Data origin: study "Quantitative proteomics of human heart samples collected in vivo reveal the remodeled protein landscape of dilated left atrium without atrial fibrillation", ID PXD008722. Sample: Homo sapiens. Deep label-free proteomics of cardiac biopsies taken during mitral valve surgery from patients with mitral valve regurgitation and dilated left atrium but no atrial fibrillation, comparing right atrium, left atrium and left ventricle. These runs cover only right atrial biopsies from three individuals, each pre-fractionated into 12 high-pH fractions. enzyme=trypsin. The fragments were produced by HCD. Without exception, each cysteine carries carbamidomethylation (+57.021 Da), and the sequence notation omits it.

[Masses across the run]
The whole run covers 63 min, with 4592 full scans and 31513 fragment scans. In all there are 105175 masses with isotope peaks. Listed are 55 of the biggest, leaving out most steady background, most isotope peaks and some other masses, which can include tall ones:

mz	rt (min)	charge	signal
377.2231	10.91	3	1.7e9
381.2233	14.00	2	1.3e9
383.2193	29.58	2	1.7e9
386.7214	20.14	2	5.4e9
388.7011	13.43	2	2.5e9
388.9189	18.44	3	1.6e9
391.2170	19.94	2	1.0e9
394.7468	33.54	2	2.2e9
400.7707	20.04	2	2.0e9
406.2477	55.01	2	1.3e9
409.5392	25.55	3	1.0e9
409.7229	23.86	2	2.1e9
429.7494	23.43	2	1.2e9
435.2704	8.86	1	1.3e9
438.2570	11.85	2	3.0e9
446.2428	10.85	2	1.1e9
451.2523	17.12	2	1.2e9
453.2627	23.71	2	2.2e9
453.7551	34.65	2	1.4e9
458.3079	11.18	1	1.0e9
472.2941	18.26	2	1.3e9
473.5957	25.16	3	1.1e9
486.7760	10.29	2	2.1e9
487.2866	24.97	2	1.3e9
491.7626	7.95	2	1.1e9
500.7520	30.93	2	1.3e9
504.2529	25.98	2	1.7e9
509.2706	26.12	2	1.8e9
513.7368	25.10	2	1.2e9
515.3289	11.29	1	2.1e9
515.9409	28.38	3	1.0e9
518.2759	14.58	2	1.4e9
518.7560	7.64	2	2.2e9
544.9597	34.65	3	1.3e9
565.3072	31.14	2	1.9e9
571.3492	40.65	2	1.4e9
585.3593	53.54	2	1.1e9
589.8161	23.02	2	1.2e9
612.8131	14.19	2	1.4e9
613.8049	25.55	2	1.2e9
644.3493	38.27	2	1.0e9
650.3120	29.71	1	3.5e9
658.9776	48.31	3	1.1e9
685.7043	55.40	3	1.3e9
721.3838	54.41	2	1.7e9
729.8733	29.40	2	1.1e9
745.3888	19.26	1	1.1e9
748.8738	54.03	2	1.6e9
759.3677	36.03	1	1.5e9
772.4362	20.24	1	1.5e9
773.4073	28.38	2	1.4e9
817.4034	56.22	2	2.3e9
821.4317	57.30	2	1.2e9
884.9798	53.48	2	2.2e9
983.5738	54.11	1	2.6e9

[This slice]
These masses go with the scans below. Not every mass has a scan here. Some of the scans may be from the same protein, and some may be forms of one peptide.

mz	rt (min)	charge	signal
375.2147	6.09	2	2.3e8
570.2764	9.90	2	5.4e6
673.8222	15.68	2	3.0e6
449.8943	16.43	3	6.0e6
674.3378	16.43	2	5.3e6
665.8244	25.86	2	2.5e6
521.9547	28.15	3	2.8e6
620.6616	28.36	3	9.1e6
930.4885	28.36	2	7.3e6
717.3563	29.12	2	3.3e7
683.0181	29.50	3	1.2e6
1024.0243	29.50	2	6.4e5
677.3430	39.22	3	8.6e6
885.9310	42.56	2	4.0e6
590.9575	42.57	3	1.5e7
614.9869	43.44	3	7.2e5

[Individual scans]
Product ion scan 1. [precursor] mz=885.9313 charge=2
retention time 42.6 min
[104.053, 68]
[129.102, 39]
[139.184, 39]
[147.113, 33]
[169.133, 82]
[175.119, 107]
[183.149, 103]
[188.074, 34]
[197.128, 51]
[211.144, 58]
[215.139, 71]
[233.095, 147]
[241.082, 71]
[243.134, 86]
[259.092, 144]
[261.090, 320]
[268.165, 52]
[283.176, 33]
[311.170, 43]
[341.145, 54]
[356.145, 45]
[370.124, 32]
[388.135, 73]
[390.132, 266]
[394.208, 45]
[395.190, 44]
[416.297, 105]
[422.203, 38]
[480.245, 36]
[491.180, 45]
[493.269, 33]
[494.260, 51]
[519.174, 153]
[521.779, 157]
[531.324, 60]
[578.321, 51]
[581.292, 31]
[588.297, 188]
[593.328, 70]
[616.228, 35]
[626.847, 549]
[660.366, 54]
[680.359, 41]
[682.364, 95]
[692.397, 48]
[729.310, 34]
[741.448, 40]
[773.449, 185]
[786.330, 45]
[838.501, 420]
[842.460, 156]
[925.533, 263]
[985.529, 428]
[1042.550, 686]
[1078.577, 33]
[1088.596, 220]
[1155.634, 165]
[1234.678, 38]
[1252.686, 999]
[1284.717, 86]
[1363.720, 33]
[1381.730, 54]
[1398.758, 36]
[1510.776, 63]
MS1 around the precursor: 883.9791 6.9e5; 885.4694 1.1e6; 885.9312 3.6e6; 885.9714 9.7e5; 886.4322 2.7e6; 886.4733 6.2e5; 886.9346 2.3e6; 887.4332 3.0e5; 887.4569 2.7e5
Peptide call: MEEEPLGPDLEDLKR
P(correct): 99%
Not ruled out: none close
Source protein: Dystrophin (DMD, P11532)
Ion assignments:
ion	m/z
immonium M	104.053
y1	175.119
int. PL-CO	183.149
int. PL	211.144
int. LE-CO	215.139
a2	233.095
int. EE-H2O	241.082
int. LE	243.134
int. EE	259.092
b2	261.090
int. PLG	268.165
int. EEP	356.145
int. EEE-H2O	370.124
int. EEE	388.135
b3	390.132
y3	416.297
int. PLGPD	480.245
a4	491.180
y8^2+	493.269
b4	519.174
y9^2+	521.779
y4	531.324
y10^2+	578.321
int. PLGPDL	593.328
b5	616.228
y11^2+	626.847
y5	660.366
y12-H2O^2+	682.364
b6	729.310
y6	773.449
b7	786.330
y8	985.529
y9	1042.550
y10	1155.634
y11-H2O	1234.678
y11	1252.686
y12-H2O	1363.720
y12	1381.730
y13	1510.776

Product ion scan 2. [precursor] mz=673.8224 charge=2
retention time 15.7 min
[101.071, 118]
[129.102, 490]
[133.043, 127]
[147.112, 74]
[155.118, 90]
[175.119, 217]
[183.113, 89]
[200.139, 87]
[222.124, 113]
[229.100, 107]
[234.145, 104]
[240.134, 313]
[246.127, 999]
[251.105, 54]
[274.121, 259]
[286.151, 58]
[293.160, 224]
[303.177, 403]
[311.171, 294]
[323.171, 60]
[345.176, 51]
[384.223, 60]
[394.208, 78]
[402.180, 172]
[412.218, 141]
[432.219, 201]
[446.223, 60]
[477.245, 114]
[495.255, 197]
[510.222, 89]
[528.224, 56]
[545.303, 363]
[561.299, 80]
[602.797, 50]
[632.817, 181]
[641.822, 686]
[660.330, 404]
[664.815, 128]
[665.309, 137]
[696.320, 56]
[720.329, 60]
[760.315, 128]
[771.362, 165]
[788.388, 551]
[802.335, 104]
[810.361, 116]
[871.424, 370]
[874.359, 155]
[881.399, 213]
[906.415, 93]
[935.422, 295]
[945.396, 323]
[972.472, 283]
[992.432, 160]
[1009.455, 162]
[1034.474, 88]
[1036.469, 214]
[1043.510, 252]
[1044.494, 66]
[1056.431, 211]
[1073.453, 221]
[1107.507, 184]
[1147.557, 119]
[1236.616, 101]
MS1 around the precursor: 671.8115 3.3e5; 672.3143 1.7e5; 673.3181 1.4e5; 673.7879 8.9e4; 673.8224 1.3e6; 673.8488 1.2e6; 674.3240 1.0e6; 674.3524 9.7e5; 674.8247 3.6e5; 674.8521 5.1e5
Peptide call: [Gln->pyro-Glu]-QKATM[Oxidation]QDLEQR
P(correct): 99%
Not ruled out: none close
Source protein: Dystrophin (DMD, P11532)
Ion assignments:
ion	m/z
immonium Q	101.071
y1	175.119
b2-H2O	222.124
b2	240.134
y2-NH3	286.151
b3-H2O	293.160
y2	303.177
b3	311.171
a4	384.223
b4-H2O	394.208
b4	412.218
y3	432.219
b5-CH4SO	495.255
y8-NH3^2+	510.222
y4	545.303
parent-CH4SO^2+	641.822
y5	660.330
parent-H2O^2+	664.815
parent-NH3^2+	665.309
y6-NH3	771.362
y6	788.388
b7	802.335
y7-CH4SO	871.424
y7	935.422
y8-CH4SO	972.472
y8	1036.469
y9-CH4SO	1043.510
y9	1107.507
Likely co-fragmented peptide: CLQANSYM[Oxidation]ESK (2+, m/z 673.79): y1 147.112, y2 234.145, b2 274.121, b3 402.180, y6 760.315, y7 874.359, y8 945.396, y9 1073.453

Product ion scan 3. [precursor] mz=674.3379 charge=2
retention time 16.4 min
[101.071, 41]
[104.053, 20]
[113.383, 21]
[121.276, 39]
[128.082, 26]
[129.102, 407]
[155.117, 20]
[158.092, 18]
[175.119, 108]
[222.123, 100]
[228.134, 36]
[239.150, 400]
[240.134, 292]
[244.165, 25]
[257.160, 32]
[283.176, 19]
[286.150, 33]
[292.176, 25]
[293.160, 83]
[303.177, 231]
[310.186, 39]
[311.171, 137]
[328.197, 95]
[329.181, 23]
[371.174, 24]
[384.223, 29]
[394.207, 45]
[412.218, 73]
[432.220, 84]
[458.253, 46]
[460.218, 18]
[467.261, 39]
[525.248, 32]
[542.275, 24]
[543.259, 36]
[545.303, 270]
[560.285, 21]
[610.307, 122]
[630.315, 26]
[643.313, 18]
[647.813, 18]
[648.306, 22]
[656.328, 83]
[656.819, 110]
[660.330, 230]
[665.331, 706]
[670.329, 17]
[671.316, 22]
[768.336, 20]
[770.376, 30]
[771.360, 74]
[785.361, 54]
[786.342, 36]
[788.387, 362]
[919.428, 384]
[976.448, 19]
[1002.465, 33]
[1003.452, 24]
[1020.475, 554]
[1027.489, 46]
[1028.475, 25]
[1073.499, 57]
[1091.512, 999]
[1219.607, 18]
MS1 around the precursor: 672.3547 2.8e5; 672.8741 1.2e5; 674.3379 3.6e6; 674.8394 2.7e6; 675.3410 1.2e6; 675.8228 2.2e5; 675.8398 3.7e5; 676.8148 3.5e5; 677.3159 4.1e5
Against scan 2, the neutral mass is about 1.03 Da heavier. The peaks in common include that scan's y1, y2, y3, y4, y5 and y6.
Peptide call: QKATMQDLEQR
P(correct): 99%
Not ruled out: none close
Source protein: Dystrophin (DMD, P11532)
Ion assignments:
ion	m/z
a1	101.071
immonium M	104.053
y1-NH3	158.092
y1	175.119
b2-H2O	239.150
b2-NH3	240.134
b2	257.160
y2-NH3	286.150
y2	303.177
b3-H2O	310.186
b3-NH3	311.171
b3	328.197
b4-NH3	412.218
y3	432.220
y7^2+	460.218
b5-H2O	542.275
b5-NH3	543.259
y4	545.303
b5	560.285
y10^2+	610.307
y5	660.330
parent-H2O^2+	665.331
b6-H2O	670.329
b6-NH3	671.316
y6-H2O	770.376
y6-NH3	771.360
b7-H2O	785.361
b7-NH3	786.342
y6	788.387
y7	919.428
y8-H2O	1002.465
y8-NH3	1003.452
y8	1020.475
b9-H2O	1027.489
b9-NH3	1028.475
y9-H2O	1073.499
y9	1091.512
y10	1219.607

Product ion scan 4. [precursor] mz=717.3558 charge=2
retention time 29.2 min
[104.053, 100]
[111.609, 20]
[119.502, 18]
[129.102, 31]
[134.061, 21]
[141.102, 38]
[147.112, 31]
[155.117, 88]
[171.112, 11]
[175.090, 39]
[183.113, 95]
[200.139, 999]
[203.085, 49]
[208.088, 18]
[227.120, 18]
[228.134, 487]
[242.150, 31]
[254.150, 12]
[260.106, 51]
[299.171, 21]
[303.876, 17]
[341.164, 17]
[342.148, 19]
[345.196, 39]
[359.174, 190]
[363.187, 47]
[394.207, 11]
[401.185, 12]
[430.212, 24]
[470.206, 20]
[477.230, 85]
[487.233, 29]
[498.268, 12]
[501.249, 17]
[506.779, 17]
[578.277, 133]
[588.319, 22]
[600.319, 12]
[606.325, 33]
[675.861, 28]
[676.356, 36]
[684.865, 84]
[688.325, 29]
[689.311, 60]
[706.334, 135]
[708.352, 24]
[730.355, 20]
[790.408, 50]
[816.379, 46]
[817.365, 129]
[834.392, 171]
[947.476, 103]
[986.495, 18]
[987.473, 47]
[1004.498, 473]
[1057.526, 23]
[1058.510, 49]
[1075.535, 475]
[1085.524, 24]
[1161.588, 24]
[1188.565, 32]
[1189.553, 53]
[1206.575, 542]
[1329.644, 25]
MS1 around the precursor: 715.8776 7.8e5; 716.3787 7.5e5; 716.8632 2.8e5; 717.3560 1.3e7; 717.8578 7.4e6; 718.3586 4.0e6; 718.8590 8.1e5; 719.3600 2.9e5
Peptide call: NIMAGLQQTNSEK
P(correct): 99%
Not ruled out: none close
Source protein: Dystrophin (DMD, P11532)
Ion assignments:
ion	m/z
immonium M	104.053
y1-H2O	129.102
y1	147.112
int. GL	171.112
int. MA-CO	175.090
a2	200.139
int. MA	203.085
b2	228.134
int. LQ	242.150
int. MAG	260.106
int. GLQ	299.171
b3-H2O	341.164
b3-NH3	342.148
b3	359.174
y3	363.187
b4	430.212
b5-NH3	470.206
y4	477.230
b5	487.233
y5	578.277
b6	600.319
y6-H2O	688.325
y6-NH3	689.311
y6	706.334
parent-H2O^2+	708.352
y7-H2O	816.379
y7-NH3	817.365
y7	834.392
y8	947.476
y9-H2O	986.495
y9-NH3	987.473
y9	1004.498
y10-H2O	1057.526
y10-NH3	1058.510
y10	1075.535
y11-H2O	1188.565
y11-NH3	1189.553
y11	1206.575

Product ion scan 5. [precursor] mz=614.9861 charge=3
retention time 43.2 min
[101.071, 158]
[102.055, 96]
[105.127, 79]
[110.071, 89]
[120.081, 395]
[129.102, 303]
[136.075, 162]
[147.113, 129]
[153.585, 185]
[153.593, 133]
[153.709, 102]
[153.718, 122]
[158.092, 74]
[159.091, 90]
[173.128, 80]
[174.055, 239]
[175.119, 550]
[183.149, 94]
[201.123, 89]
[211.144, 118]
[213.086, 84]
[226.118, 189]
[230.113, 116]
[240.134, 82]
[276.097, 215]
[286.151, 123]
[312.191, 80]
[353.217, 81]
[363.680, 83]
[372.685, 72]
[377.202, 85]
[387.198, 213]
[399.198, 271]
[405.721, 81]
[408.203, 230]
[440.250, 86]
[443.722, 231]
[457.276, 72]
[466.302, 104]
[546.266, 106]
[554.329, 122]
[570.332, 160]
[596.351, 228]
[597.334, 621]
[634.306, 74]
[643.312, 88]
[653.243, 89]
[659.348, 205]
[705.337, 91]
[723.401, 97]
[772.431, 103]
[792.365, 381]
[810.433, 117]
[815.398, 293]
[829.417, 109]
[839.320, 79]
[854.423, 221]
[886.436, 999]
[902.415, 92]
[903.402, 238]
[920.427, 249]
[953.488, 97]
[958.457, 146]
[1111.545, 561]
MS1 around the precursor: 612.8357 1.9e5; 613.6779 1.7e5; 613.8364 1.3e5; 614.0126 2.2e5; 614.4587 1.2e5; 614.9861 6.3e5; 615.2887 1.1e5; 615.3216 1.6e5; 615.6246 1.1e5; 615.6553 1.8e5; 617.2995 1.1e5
Peptide call: [Gln->pyro-Glu]-QKLLEQSIQSAQETEK
P(correct): 99%
Not ruled out: none close
Source protein: Dystrophin (DMD, P11532)
Ion assignments:
ion	m/z
immonium Q	101.071
immonium E	102.055
y1-H2O	129.102
y1	147.113
b2	240.134
b3	353.217
y3	377.202
b7^2+	405.721
b4	466.302
y5	634.306
y6	705.337
b6	723.401
y7	792.365
b7	810.433
y8-H2O	902.415
y8-NH3	903.402
y8	920.427

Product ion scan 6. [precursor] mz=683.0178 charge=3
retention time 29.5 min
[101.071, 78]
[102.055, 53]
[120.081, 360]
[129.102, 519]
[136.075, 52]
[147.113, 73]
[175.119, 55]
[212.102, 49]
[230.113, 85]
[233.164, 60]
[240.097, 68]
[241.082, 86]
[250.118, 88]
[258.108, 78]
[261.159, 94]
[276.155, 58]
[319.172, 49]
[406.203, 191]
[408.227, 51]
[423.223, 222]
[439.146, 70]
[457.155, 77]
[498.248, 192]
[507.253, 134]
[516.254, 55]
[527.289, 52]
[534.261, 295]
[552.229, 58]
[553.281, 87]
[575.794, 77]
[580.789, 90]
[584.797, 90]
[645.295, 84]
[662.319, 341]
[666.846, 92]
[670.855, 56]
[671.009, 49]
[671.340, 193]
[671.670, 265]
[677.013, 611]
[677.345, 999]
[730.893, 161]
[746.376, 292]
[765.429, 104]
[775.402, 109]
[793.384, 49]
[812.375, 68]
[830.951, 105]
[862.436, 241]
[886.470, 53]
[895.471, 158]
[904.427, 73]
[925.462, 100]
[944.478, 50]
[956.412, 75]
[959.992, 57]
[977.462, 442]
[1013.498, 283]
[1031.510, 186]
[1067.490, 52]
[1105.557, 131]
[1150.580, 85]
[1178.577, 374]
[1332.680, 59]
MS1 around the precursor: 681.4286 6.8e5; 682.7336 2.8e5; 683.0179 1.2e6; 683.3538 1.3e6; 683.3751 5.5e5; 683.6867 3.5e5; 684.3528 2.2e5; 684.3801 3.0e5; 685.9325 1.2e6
Peptide call: QEESLKNIKDSLQQSSGR
P(correct): 99%
Not ruled out: none close
Source protein: Dystrophin (DMD, P11532)
Ion assignments:
ion	m/z
a1	101.071
immonium E	102.055
y1	175.119
a2	230.113
b2-H2O	240.097
b2-NH3	241.082
b2	258.108
y3	319.172
y4	406.203
b4-NH3	457.155
y5-H2O	516.254
y5	534.261
y10^2+	553.281
b10-NH3^2+	584.797
y6-NH3	645.295
y6	662.319
y12^2+	666.846
parent-H2O^3+	677.013
parent-NH3^3+	677.345
y13^2+	730.893
y7	775.402
b7-NH3	812.375
y15^2+	830.951
y8	862.436
y16-H2O^2+	886.470
y16^2+	895.471
b8-NH3	925.462
y17^2+	959.992
y9	977.462
y10	1105.557
y12	1332.680

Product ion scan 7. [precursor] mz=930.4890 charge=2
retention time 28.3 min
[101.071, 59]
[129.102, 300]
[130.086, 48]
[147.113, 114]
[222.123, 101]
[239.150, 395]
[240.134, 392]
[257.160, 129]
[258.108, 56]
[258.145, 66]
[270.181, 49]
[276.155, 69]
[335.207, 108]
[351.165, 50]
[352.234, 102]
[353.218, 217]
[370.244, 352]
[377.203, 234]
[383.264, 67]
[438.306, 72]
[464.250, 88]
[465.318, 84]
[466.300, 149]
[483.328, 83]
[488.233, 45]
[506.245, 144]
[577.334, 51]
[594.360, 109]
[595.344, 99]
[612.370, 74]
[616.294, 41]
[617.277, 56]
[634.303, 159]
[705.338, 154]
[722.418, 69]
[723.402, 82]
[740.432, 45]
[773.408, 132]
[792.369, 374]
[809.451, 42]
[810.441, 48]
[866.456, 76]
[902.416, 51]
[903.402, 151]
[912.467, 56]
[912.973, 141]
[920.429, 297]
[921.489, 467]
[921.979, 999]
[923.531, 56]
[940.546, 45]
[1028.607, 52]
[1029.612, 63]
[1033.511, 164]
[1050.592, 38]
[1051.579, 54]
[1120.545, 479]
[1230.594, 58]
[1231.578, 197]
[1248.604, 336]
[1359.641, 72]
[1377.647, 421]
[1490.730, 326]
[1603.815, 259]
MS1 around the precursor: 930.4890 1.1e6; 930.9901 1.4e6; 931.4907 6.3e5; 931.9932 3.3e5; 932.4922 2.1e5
Compared with scan 5, this peptide measures about 17.03 Da heavier. The peaks in common include scan 5's y1, y3, y5, y6, y7 and y8. Shifted by that mass: that scan's b2 to 257.160, b3 to 370.244, b4 to 483.328, b6 to 740.432.
Peptide call: QKLLEQSIQSAQETEK
P(correct): 99%
Not ruled out: none close
Source protein: Dystrophin (DMD, P11532)
Ion assignments:
ion	m/z
a1	101.071
y1-H2O	129.102
y1-NH3	130.086
y1	147.113
b2-H2O	239.150
b2-NH3	240.134
b2	257.160
int. EQ	258.108
y2-H2O	258.145
y2	276.155
b3-H2O	352.234
b3-NH3	353.218
b3	370.244
y3	377.203
b4-H2O	465.318
b4-NH3	466.300
b4	483.328
y4-H2O	488.233
y4	506.245
b5-H2O	594.360
b5-NH3	595.344
b5	612.370
y5-H2O	616.294
y5-NH3	617.277
y5	634.303
y6	705.338
b6-H2O	722.418
b6-NH3	723.402
b6	740.432
y7	792.369
b7-H2O	809.451
b7-NH3	810.441
y15^2+	866.456
y8-H2O	902.416
y8-NH3	903.402
y8	920.429
parent-H2O^2+	921.489
parent-NH3^2+	921.979
b8	940.546
y9	1033.511
b9-H2O	1050.592
b9-NH3	1051.579
y10	1120.545
y11-H2O	1230.594
y11-NH3	1231.578
y11	1248.604
y12-H2O	1359.641
y12	1377.647
y13	1490.730
y14	1603.815

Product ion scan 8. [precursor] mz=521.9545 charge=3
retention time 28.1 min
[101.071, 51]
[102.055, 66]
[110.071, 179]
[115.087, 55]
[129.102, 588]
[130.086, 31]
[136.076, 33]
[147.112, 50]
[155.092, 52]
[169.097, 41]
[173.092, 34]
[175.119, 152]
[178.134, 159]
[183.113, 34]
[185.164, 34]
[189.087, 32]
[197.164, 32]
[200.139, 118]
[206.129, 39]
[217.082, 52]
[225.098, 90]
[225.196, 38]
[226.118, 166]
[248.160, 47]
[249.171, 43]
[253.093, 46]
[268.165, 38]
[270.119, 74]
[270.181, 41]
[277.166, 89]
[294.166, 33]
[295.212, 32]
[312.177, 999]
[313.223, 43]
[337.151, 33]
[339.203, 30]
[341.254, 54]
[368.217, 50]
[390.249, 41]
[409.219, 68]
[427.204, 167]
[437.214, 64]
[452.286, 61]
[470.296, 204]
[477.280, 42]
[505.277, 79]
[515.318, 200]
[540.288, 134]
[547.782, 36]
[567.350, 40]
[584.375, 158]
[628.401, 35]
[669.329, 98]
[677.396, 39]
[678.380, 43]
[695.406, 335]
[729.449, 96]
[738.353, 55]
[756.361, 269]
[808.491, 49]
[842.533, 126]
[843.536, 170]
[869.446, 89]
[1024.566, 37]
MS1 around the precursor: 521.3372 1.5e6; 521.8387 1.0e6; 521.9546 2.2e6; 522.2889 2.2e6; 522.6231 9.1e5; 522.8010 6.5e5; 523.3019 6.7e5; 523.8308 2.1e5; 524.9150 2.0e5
Peptide call: KLVEPQISELN[Deamidated]HR
P(correct): 99%
Not ruled out: none close
Source protein: Dystrophin (DMD, P11532)
Ion assignments:
ion	m/z
immonium Q	101.071
immonium E	102.055
immonium H	110.071
y1	175.119
int. SE-CO	189.087
int. SE	217.082
int. N[Deamidated]H-CO	225.098
int. PQ	226.118
int. N[Deamidated]H	253.093
y2-H2O	294.166
y2	312.177
b6-H2O^2+	339.203
b3	341.254
y3	427.204
b4-H2O	452.286
b4	470.296
y4	540.288
y9^2+	547.782
b5	567.350
y5	669.329
b6-H2O	677.396
b6-NH3	678.380
b6	695.406
y6-H2O	738.353
y6	756.361
b7	808.491
y7	869.446
b9	1024.566

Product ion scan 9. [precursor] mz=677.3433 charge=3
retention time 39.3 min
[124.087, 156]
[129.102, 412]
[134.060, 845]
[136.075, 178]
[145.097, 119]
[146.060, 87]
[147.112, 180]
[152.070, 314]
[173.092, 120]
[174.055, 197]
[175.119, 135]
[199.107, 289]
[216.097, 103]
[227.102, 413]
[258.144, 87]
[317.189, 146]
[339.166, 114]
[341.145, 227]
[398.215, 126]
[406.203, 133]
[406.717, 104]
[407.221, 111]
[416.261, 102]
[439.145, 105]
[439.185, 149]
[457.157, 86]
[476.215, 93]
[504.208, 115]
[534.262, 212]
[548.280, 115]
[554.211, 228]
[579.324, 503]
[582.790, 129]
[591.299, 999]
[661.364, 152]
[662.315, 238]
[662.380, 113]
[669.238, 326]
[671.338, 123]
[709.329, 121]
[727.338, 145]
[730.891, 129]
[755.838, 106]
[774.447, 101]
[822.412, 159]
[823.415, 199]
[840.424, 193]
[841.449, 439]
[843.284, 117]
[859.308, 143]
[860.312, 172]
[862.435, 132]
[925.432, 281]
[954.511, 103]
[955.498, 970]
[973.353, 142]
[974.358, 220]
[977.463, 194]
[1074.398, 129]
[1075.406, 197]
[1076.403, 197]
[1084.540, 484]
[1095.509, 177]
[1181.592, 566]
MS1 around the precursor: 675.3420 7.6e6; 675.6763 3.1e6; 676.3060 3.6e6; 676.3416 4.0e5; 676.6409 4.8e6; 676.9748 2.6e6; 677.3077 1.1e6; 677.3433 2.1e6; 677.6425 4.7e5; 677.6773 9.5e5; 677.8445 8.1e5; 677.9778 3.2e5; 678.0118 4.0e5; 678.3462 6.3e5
Against scan 6, this peptide measures about 17.02 Da lighter. Recurring here: scan 6's y1, y4, y5, y6, y8, y9 and y13^2+.
Peptide call: [Gln->pyro-Glu]-QEESLKNIKDSLQQSSGR
P(correct): 90%
Not ruled out: none close
Source protein: Dystrophin (DMD, P11532)
Ion assignments:
ion	m/z
y1	175.119
y4	406.203
b4-H2O	439.145
b4	457.157
y5	534.262
y6	662.315
parent-H2O^3+	671.338
y13^2+	730.891
y8	862.435
y9	977.463

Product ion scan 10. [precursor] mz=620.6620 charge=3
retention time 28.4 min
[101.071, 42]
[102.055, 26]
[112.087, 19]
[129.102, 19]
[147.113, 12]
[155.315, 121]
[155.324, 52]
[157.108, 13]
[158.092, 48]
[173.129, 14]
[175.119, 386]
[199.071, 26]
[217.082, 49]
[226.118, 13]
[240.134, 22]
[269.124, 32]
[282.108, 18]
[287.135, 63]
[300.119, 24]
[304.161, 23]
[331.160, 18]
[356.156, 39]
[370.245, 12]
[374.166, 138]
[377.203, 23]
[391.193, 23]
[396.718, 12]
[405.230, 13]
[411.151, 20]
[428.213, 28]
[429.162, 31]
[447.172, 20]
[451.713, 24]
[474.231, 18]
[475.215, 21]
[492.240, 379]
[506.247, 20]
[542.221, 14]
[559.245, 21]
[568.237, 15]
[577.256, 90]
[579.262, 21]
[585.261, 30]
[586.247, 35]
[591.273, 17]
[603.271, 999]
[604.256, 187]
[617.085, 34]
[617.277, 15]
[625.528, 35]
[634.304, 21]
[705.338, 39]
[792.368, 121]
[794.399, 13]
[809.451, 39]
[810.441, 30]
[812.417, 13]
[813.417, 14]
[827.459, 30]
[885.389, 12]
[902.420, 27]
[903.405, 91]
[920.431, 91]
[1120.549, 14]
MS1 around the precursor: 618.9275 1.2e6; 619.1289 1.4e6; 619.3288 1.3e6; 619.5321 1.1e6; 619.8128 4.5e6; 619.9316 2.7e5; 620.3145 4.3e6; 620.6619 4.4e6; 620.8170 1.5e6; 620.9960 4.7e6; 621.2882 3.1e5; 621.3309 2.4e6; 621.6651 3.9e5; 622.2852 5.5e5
Same neutral mass as scan 7, in a different charge state and at about the same time. Recurring here: scan 7's y1, y3, y4, y5, y6, y7, y8 and y10.
Peptide call: QKLLEQSIQSAQETEK
P(correct): 99%
Not ruled out: none close
Source protein: Dystrophin (DMD, P11532)
Ion assignments:
ion	m/z
a1	101.071
immonium E	102.055
y1-H2O	129.102
y1	147.113
b2-NH3	240.134
b3	370.245
y3	377.203
b7-H2O^2+	405.230
y8-H2O^2+	451.713
y4	506.247
y5-NH3	617.277
y5	634.304
y6	705.338
y7	792.368
b7-H2O	809.451
b7-NH3	810.441
b7	827.459
y8-H2O	902.420
y8-NH3	903.405
y8	920.431
y10	1120.549

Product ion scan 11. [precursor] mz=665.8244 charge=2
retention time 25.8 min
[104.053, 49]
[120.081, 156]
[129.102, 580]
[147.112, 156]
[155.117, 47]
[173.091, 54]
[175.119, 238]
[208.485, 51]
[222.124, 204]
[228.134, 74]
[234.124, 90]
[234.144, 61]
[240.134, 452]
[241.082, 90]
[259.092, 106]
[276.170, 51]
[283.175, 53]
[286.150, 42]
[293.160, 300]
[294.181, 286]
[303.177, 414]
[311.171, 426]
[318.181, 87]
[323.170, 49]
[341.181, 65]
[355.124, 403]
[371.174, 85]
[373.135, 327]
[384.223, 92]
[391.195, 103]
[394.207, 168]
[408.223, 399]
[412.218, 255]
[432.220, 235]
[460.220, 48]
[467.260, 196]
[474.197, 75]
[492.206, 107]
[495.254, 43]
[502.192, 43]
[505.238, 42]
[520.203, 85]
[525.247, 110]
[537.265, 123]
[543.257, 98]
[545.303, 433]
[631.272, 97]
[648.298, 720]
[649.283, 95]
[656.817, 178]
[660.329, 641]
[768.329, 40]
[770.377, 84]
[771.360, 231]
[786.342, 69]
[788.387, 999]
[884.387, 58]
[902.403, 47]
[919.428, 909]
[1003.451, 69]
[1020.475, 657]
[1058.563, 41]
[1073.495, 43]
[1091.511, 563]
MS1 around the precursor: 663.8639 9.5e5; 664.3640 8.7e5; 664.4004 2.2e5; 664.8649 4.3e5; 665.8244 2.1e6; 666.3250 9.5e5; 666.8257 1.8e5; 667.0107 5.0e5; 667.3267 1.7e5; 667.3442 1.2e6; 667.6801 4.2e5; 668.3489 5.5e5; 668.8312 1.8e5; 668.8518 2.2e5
Relative to scan 2, the neutral mass is about 16.00 Da lighter. The peaks in common include that scan's b3, b4, y1, y2, y3, y4, y5 and y6. Moved by the same mass: scan 2's b7 to 786.342, y7 to 919.428, y8 to 1020.475, y9 to 1091.511.
Peptide call: [Gln->pyro-Glu]-QKATMQDLEQR
P(correct): 99%
Not ruled out: none close
Source protein: Dystrophin (DMD, P11532)
Ion assignments:
ion	m/z
immonium M	104.053
int. AT	173.091
y1	175.119
b2-H2O	222.124
b2	240.134
a3	283.175
y2-NH3	286.150
b3-H2O	293.160
y2	303.177
b3	311.171
a4	384.223
b4-H2O	394.207
b4	412.218
y3	432.220
y7^2+	460.220
b5-H2O	525.247
b5	543.257
y4	545.303
parent-H2O^2+	656.817
y5	660.329
b7-H2O	768.329
y6-H2O	770.377
y6-NH3	771.360
b7	786.342
y6	788.387
y7-NH3	902.403
y7	919.428
y8-NH3	1003.451
y8	1020.475
y9-H2O	1073.495
y9	1091.511

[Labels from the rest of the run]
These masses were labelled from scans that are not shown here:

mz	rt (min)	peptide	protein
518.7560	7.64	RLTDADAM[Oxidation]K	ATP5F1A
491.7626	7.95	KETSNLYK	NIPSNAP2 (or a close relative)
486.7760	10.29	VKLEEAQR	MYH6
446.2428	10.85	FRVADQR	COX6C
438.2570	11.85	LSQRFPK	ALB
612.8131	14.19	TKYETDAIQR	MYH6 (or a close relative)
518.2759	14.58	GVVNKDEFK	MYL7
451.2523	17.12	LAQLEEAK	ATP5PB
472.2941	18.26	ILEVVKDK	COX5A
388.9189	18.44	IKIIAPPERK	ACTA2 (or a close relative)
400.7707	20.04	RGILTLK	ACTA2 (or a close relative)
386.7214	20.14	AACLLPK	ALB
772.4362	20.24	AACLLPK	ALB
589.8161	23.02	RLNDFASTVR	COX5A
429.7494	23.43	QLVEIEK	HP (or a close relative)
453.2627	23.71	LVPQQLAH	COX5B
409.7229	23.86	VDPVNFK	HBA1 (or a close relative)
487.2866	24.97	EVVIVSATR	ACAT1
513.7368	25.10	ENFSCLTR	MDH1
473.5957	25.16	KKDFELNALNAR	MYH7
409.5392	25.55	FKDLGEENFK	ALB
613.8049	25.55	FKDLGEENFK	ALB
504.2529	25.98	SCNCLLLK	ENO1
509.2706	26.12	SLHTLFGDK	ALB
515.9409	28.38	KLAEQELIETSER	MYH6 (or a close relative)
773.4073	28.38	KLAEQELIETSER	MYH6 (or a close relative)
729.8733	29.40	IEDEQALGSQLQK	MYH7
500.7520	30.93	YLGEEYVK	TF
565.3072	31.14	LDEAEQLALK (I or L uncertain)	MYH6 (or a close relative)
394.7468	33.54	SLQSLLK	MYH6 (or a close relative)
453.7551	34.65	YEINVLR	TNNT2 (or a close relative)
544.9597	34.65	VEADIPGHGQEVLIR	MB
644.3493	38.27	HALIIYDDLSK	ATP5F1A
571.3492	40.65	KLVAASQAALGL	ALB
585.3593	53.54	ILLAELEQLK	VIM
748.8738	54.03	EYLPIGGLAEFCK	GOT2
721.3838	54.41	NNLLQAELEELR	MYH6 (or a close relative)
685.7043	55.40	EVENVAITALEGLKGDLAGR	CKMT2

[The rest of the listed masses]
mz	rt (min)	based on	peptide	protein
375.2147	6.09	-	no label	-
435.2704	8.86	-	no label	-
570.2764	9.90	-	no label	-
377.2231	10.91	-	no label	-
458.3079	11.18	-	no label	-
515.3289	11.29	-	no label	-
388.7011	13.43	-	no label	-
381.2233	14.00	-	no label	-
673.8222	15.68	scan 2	[Gln->pyro-Glu]-QKATM[Oxidation]QDLEQR	DMD
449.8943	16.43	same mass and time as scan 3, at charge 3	QKATMQDLEQR	DMD
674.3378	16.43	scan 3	QKATMQDLEQR	DMD
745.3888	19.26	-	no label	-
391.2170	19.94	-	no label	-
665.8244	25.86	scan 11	[Gln->pyro-Glu]-QKATMQDLEQR	DMD
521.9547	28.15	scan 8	KLVEPQISELN[Deamidated]HR	DMD
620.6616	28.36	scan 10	QKLLEQSIQSAQETEK	DMD
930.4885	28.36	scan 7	QKLLEQSIQSAQETEK	DMD
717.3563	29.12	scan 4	NIMAGLQQTNSEK	DMD
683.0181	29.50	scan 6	QEESLKNIKDSLQQSSGR	DMD
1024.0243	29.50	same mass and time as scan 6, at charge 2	QEESLKNIKDSLQQSSGR	DMD
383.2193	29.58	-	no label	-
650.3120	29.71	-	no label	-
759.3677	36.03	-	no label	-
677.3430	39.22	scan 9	[Gln->pyro-Glu]-QEESLKNIKDSLQQSSGR	DMD
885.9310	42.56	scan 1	MEEEPLGPDLEDLKR	DMD
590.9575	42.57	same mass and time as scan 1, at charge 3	MEEEPLGPDLEDLKR	DMD
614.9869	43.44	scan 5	[Gln->pyro-Glu]-QKLLEQSIQSAQETEK	DMD
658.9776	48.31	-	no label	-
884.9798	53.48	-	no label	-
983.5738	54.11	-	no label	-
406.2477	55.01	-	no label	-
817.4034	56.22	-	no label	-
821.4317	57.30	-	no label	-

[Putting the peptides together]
- Scans 1, 2, 3, 4, 5, 6, 7, 8, 9, 10 and 11: 6 peptides of Dystrophin (DMD, P11532). These scans cover residues 126-138, 474-488, 1362-1377, 1751-1763, 2034-2051 and 2513-2523 of its 3685 residues.